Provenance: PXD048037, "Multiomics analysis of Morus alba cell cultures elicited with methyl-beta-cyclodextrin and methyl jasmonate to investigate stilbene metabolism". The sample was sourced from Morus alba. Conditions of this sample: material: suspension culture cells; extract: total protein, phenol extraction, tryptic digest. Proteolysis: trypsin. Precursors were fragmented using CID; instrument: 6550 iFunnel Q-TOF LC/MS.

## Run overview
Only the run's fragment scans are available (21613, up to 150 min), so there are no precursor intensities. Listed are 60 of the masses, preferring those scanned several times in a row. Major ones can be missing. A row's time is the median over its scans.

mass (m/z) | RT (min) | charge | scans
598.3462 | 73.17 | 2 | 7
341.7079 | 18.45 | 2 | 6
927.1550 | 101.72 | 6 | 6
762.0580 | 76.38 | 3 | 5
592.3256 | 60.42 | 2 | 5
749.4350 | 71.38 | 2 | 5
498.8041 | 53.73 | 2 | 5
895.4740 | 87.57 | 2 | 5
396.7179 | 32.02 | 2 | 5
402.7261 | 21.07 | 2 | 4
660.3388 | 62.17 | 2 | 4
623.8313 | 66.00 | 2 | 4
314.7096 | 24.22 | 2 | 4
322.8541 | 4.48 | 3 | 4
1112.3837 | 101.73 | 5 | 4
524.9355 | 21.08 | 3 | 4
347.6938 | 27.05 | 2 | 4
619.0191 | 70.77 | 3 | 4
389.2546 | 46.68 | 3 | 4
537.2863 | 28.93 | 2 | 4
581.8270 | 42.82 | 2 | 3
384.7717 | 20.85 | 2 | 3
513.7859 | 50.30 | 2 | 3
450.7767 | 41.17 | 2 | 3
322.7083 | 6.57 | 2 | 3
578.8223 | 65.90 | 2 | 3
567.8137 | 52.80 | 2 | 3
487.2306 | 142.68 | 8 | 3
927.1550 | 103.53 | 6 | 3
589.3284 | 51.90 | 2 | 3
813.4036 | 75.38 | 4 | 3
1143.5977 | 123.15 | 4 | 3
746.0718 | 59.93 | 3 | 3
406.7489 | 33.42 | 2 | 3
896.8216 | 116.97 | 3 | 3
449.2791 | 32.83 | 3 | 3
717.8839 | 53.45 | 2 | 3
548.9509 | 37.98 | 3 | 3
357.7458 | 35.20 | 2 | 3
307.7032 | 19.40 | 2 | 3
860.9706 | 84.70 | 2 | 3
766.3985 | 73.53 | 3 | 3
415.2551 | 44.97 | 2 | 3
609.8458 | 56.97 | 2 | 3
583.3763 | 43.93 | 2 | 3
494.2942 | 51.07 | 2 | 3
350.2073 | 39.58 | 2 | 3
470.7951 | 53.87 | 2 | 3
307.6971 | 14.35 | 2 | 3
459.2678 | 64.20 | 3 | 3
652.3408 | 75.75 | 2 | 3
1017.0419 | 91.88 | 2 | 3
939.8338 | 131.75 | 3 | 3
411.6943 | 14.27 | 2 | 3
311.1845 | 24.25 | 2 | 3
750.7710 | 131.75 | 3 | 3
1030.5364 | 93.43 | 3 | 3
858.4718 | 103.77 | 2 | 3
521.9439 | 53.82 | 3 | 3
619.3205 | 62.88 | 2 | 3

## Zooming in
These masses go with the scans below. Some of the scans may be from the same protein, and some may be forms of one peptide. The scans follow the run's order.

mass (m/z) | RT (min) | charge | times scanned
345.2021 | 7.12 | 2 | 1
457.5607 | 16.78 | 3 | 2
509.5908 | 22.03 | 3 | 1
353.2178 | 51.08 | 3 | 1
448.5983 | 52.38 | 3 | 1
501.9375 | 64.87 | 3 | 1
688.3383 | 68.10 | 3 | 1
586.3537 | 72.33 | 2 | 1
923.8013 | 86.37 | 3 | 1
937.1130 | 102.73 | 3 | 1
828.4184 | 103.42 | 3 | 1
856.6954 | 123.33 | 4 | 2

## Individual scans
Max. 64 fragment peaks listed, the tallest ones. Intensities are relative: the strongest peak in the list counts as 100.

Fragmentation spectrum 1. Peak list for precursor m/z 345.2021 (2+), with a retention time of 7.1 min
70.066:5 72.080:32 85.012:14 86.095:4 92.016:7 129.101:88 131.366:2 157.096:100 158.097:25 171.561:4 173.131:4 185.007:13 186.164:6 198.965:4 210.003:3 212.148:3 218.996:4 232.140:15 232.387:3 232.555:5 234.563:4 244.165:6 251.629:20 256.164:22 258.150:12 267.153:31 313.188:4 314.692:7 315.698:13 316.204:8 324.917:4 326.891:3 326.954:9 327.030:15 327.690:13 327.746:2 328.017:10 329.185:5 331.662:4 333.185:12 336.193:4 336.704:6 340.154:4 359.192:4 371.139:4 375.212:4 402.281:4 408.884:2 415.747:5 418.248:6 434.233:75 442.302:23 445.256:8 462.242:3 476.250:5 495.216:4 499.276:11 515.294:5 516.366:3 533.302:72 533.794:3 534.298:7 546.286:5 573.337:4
Best hit: GVVTTGR
Match confidence: very likely
Peaks accounted for:
imm V	72.080
a2	129.101
b2	157.096
y2	232.140
b3	256.164
y5-18(2+)	258.150
y5(2+)	267.153
y3	333.185
prec-18(2+)	336.193
int(VTTG)	359.192
y4	434.233
y5-18	515.294
y5	533.302

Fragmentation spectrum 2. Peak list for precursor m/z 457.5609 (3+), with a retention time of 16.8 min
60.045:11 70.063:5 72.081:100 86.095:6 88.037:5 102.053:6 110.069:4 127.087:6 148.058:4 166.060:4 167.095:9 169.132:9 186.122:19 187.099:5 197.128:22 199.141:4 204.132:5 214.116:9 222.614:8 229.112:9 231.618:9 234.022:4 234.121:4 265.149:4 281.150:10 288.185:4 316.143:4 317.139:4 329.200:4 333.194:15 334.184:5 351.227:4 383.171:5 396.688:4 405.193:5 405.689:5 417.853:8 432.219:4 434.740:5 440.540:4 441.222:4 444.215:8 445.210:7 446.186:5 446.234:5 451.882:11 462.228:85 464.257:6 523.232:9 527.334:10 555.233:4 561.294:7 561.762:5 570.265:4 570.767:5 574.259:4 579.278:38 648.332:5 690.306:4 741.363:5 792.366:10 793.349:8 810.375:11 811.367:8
Best hit: NVIHGSDSVESAR
Match confidence: near certain
Peaks accounted for:
imm S	60.045
imm V	72.081
imm L/I	86.095
imm E	102.053
imm H	110.069
y3(2+)	167.095
a2	186.122
b2	214.116
y4-18(2+)	222.614
y4(2+)	231.618
y5(2+)	281.150
y3	333.194
b8-18(2+)	396.688
b8(2+)	405.689
y4-18	444.215
y4-17	445.210
prec-17(3+)	451.882
y4	462.228
b4	464.257
y5	561.294
y11-18(2+)	570.265
y11-17(2+)	570.767
y11(2+)	579.278
y6	648.332
b8-18	792.366
b8-17	793.349
b8	810.375

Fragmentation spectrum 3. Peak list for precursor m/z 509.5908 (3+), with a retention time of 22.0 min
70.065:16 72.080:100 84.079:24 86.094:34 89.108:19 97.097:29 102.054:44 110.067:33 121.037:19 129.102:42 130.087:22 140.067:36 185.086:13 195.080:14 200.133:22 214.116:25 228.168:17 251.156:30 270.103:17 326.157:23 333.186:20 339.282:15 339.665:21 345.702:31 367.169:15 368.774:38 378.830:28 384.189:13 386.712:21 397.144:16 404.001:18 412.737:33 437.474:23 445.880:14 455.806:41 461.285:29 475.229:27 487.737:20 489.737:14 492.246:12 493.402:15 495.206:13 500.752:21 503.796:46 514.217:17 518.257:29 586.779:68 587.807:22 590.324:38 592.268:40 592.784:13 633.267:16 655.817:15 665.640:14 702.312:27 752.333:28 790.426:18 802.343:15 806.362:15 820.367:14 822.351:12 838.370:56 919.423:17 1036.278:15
Best hit: unassigned

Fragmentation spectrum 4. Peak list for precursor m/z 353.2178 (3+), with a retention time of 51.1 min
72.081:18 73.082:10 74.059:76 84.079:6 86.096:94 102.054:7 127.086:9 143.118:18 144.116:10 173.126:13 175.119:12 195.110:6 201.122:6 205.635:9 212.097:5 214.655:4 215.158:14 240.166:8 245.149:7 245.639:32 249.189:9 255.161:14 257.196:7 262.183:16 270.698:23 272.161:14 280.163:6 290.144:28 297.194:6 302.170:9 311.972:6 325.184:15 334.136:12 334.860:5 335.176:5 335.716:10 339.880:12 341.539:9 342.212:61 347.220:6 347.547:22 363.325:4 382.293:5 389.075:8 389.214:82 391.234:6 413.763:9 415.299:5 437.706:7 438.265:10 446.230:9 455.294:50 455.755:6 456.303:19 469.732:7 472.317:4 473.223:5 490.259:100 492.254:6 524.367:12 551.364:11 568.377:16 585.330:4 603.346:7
Best hit: GLK[+43.0058]IITVDR
Match confidence: toss-up
Competing matches: [+43.0058]-GLKIITVDR (long shot)
Peaks accounted for (first sequence):
imm V	72.081
imm T	74.059
imm L/I	86.096
a2	143.118
int(TV-28)	173.126
y1	175.119
y3(2+)	195.110
int(TV)	201.122
y4(2+)	245.639
y2	290.144
b3-17	325.184
b3	342.212
prec-17(3+)	347.547
y3	389.214
b4-17	438.265
b4	455.294
y4	490.259
b5	568.377
y5-18	585.330
y5	603.346

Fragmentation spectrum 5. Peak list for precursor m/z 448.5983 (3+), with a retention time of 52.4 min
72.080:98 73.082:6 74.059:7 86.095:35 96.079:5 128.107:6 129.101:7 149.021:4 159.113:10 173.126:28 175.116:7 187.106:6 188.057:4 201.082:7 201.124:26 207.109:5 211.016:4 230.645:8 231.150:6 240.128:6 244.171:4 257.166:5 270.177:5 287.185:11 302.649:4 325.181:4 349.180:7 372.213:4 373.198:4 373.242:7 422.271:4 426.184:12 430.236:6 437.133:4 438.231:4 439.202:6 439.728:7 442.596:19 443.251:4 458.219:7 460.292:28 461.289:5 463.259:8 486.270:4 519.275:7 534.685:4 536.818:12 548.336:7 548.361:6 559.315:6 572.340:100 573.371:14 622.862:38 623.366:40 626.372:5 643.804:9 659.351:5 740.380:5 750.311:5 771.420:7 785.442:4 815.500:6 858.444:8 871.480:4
Best hit: VTAEKEILSVVR
Match confidence: very likely
Peaks accounted for:
imm V	72.080
imm T	74.059
imm L/I	86.095
int(SV-28)	159.113
a2	173.126
y1	175.116
int(SV)	187.106
b2	201.124
y4(2+)	230.645
y5(2+)	287.185
prec-18(3+)	442.596
y4-17	443.251
int(AEKE)	458.219
y4	460.292
b9(2+)	486.270
y9(2+)	536.818
y10(2+)	572.340
y5	573.371
y11(2+)	622.862
y11(2+) 13C	623.366
b7	771.420
y7	815.500

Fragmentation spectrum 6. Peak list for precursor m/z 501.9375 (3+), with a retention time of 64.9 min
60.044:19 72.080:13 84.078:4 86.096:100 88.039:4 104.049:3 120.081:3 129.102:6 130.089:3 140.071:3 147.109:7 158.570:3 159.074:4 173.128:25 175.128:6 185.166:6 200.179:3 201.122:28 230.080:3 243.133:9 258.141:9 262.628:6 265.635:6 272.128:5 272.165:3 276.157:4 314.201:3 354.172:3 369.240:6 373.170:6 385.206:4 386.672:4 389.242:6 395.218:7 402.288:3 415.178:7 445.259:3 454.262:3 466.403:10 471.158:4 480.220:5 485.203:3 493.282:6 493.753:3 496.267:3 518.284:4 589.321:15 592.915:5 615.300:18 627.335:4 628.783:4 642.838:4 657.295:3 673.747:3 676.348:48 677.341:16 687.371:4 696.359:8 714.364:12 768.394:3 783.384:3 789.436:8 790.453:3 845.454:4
Best hit: unidentified

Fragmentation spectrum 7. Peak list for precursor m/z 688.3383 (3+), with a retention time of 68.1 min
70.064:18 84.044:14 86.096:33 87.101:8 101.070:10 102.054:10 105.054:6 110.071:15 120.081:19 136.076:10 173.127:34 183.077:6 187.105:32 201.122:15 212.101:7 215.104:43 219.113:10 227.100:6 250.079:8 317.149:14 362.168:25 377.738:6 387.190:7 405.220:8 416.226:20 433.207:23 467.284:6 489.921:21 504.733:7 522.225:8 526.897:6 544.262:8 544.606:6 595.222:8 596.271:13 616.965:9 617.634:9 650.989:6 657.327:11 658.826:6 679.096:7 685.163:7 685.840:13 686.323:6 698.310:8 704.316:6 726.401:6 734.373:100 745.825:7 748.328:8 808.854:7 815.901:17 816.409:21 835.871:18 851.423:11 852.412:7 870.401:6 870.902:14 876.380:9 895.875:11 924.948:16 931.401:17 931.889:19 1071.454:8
Best hit: DVFAYPGGASMEIHQALTR
Match confidence: very likely
Peaks accounted for:
imm P	70.064
imm E-18	84.044
imm L/I	86.096
imm L/I 13C	87.101
imm Q	101.070
imm E	102.054
imm H	110.071
imm F	120.081
imm Y	136.076
a2	187.105
int(PGG)	212.101
b2	215.104
int(FA)	219.113
b3	362.168
b4	433.207
b5	596.271
y12(2+)	657.327
y13(2+)	685.840
y14(2+)	734.373
y15(2+)	815.901
y15(2+) 13C	816.409
y16(2+)	851.423
y17(2+)	924.948

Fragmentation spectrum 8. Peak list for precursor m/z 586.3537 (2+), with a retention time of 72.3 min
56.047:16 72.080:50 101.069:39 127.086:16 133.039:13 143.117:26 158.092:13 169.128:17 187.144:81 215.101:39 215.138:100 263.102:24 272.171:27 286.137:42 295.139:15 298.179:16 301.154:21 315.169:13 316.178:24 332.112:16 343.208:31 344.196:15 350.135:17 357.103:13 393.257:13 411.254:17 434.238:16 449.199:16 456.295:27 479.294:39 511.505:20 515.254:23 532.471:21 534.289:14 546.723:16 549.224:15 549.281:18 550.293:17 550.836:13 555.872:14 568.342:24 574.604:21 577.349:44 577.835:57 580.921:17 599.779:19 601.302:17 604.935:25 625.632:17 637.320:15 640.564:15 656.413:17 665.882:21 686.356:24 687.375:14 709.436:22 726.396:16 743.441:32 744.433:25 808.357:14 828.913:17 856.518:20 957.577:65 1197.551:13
Best hit: TLTLSSLIAPR
Match confidence: near certain
Peaks accounted for:
y1-17	158.092
a2	187.144
b2	215.138
y2	272.171
b3-18	298.179
y3	343.208
b4-18	411.254
y4	456.295
y9(2+)	479.294
prec-18(2+)	577.349
prec-17(2+)	577.835
y6	656.413
y7	743.441
y8	856.518
y9	957.577

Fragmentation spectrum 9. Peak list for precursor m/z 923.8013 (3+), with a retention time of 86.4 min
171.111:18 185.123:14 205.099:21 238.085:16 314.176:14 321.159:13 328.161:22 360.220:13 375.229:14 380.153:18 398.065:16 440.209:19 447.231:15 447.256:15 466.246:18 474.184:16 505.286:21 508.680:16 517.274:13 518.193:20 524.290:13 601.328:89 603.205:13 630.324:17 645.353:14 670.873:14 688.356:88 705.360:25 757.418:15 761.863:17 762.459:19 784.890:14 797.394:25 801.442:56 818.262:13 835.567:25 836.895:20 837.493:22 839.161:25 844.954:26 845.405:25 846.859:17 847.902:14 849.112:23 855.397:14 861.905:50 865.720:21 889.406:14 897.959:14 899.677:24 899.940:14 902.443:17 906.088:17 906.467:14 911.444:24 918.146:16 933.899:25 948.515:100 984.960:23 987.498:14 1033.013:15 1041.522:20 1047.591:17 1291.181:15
Best hit: TMDSTSLTSDKLELAEVFLSPSGNVK
Match confidence: very likely
Peaks accounted for:
a2	205.099
y3	360.220
int(VFLS)	447.256
y9-17(2+)	466.246
b5-18	518.193
y10(2+)	524.290
y6	601.328
y7	688.356
b14(2+)	761.863
b15(2+)	797.394
y8	801.442
b16(2+)	861.905
b17-18(2+)	902.443
b17(2+)	911.444
y9	948.515
b18(2+)	984.960
b19-17(2+)	1033.013
b19(2+)	1041.522
y10	1047.591

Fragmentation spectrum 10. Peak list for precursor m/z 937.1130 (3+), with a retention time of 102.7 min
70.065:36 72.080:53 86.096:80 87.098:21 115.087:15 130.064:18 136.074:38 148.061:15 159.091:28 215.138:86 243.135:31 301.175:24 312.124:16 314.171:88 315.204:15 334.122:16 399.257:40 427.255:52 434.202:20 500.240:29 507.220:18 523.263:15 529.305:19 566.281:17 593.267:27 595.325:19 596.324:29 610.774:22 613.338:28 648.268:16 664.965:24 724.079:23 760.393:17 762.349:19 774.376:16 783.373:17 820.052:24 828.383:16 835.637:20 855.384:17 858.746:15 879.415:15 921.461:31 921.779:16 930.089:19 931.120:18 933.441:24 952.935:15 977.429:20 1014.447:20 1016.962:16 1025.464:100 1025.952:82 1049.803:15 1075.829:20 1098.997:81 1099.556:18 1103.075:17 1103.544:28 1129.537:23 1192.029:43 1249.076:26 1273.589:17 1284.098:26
Best hit: EIALWFPEGTVNWQSNAHPWIYE with a sodium ion in place of a proton (+21.982 Da); the site is not settled
Match confidence: toss-up
Peaks accounted for:
imm P	70.065
imm V	72.080
imm L/I	86.096
imm Y	136.074
y1	148.061
imm W	159.091
a2	215.138
b2	243.135
b3	314.171
b4	427.255
b5-18	595.325
b5	613.338
b6	760.393
prec-18(3+)	931.120
y17-17(2+)	1016.962
y17(2+)	1025.464
y18(2+)	1098.997
y19(2+)	1192.029
y21(2+)	1284.098

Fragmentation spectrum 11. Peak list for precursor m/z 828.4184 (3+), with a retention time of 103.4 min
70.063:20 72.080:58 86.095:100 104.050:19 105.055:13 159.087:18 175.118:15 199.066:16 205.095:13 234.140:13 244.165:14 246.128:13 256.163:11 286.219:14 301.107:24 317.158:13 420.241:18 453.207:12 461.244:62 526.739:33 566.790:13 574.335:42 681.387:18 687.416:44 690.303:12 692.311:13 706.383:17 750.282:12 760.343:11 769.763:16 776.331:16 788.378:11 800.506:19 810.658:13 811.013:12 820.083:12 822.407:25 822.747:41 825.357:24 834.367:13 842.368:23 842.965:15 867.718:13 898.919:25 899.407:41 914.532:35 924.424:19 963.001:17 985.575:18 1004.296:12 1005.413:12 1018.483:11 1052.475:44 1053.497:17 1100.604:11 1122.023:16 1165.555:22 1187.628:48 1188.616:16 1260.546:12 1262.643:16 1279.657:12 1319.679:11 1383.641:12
Best hit: IDDHVACAVAGIMSDANILINTAR
Match confidence: near certain
Peaks accounted for:
imm V	72.080
imm L/I	86.095
imm M	104.050
y1	175.118
b6-18(2+)	317.158
y4	461.244
b11(2+)	526.739
y5	574.335
y6	687.416
b14(2+)	692.311
y7	800.506
prec-18(3+)	822.407
prec-17(3+)	822.747
b8	825.357
b17(2+)	842.368
b18(2+)	898.919
y8	914.532
b9	924.424
y9	985.575
b11	1052.475
y10	1100.604
b12	1165.555
y11	1187.628
b14	1383.641

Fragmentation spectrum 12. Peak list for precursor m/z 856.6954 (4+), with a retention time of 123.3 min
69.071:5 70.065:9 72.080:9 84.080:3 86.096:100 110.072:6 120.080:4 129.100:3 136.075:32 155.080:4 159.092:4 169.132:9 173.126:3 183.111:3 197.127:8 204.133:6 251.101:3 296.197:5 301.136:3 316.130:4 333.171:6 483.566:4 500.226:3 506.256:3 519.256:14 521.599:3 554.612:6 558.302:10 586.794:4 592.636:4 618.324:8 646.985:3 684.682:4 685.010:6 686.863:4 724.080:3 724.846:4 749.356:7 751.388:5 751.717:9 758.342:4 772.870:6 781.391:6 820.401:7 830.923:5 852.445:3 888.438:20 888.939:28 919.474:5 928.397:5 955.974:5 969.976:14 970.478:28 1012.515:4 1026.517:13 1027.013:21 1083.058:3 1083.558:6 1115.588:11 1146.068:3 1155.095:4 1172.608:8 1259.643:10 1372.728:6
Best hit: HYADLSAKPFFNGLVDYIISGPVVAMVWEGK
Match confidence: near certain
Peaks accounted for:
imm P	70.065
imm V	72.080
imm K-17	84.080
imm L/I	86.096
imm H	110.072
imm F	120.080
imm Y	136.075
int(GP)	155.080
imm W	159.092
int(PV-28)	169.132
int(PV)	197.127
y2	204.133
int(PVV)	296.197
int(WE)	316.130
y3	333.171
b13(3+)	483.566
y4	519.256
y10(2+)	558.302
b16(3+)	592.636
y5	618.324
b17(3+)	646.985
b18(3+)	684.682
y13(2+)	686.863
b13(2+)	724.846
y6	749.356
b20(3+)	751.388
b20(3+) 13C	751.717
b7	758.342
b14-17(2+)	772.870
b14(2+)	781.391
y7	820.401
b15(2+)	830.923
prec-17(4+)	852.445
b16(2+)	888.438
b16(2+) 13C	888.939
y8	919.474
b17(2+)	969.976
b17(2+) 13C	970.478
b18(2+)	1026.517
b18(2+) 13C	1027.013
b19(2+)	1083.058
b19(2+) 13C	1083.558
y10	1115.588
b21-18(2+)	1146.068
b21(2+)	1155.095
y11	1172.608
y12	1259.643
y13	1372.728

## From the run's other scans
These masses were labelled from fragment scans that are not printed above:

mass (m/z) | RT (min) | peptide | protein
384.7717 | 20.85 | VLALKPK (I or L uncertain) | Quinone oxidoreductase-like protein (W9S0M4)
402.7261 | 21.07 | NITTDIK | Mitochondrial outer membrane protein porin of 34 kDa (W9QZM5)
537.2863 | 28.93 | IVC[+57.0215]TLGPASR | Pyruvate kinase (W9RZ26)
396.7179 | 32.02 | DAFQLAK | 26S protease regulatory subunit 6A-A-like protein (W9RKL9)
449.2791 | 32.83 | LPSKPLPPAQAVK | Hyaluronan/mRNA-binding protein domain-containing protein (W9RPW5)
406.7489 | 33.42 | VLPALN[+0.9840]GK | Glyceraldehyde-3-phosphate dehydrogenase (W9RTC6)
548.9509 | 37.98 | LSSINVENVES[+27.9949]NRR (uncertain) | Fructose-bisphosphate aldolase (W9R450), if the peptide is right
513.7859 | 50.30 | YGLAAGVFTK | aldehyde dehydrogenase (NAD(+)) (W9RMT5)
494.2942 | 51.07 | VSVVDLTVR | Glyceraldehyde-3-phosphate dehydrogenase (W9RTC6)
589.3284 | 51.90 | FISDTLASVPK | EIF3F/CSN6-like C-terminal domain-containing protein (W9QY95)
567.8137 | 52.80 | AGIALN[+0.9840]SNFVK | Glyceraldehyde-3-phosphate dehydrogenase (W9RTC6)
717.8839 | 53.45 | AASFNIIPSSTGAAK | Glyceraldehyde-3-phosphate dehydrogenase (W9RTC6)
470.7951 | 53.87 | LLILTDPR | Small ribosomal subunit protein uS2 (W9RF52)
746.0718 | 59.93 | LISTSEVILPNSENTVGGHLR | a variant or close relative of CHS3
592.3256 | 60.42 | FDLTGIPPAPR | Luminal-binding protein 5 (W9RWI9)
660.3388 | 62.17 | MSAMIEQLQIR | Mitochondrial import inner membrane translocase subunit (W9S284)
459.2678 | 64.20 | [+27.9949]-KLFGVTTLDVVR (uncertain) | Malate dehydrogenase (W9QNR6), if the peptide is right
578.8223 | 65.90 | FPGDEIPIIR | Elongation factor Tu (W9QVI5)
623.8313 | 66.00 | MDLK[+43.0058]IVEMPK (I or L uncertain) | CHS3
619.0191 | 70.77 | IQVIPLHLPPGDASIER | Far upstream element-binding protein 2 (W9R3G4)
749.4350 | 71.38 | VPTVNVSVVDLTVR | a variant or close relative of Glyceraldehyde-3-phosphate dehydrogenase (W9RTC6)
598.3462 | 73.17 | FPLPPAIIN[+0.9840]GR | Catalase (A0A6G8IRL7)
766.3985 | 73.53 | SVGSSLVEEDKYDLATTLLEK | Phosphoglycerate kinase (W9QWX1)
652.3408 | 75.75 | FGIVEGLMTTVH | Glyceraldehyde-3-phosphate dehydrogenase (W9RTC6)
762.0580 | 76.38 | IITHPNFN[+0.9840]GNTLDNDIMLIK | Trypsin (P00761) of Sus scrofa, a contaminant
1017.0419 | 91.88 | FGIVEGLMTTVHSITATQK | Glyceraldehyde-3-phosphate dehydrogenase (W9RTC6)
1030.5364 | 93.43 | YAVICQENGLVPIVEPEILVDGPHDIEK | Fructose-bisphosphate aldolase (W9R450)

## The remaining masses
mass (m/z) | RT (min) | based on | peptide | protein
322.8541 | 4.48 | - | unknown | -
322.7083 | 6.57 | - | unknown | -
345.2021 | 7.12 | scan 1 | GVVTTGR | Nucleoside diphosphate kinase (W9SL33)
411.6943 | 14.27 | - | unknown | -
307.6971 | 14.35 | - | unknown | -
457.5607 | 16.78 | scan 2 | NVIHGSDSVESAR | Nucleoside diphosphate kinase (W9SL33)
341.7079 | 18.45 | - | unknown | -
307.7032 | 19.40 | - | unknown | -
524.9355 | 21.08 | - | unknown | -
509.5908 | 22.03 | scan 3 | unknown | -
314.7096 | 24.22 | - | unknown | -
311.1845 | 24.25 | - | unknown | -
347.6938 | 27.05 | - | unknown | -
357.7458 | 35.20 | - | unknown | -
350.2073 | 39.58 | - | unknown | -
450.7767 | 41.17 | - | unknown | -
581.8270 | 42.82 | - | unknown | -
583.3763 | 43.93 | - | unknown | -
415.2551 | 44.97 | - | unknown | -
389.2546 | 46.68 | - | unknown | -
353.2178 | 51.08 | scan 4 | GLK[+43.0058]IITVDR (site uncertain) | Nucleoside diphosphate kinase (W9SL33)
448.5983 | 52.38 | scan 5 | VTAEKEILSVVR | CS domain-containing protein (W9RP37)
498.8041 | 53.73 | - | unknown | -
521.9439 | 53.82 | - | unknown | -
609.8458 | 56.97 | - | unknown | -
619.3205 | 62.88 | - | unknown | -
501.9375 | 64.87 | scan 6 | unknown | -
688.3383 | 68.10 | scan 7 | DVFAYPGGASMEIHQALTR | Acetolactate synthase (W9R5V6)
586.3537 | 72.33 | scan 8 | TLTLSSLIAPR | Ribonuclease (W9RKR0)
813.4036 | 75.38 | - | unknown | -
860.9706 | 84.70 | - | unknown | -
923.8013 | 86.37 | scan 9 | TMDSTSLTSDKLELAEVFLSPSGNVK | Proteasome subunit alpha type (W9R3I6)
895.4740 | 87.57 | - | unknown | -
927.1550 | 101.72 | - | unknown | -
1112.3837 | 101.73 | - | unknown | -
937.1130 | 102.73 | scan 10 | EIALWFPEGTVNWQSNAHPWIYE + a sodium ion in place of a proton (+21.982 Da) (site open) (only a guess) | Nucleoside diphosphate kinase (W9SL33), if the peptide is right
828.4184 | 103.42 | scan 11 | IDDHVACAVAGIMSDANILINTAR | Proteasome subunit alpha type (W9R3I6)
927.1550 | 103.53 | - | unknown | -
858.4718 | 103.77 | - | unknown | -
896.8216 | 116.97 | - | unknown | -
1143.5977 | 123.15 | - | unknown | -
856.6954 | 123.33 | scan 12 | HYADLSAKPFFNGLVDYIISGPVVAMVWEGK | Nucleoside diphosphate kinase (W9SL33)
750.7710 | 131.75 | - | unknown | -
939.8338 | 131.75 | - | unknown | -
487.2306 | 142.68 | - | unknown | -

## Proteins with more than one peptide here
- Scans 1, 2, 4 and 12: 4 peptides of Nucleoside diphosphate kinase (L484_001634, W9SL33, Morus notabilis). These scans cover residues 34-42, 48-85 and 112-124 of its 148 residues. Scan 10 may belong here too.
- Scans 9 and 11: 2 peptides of Proteasome subunit alpha type (L484_017207, W9R3I6, Morus notabilis). These scans cover residues 68-91 and 199-224 of its 250 residues.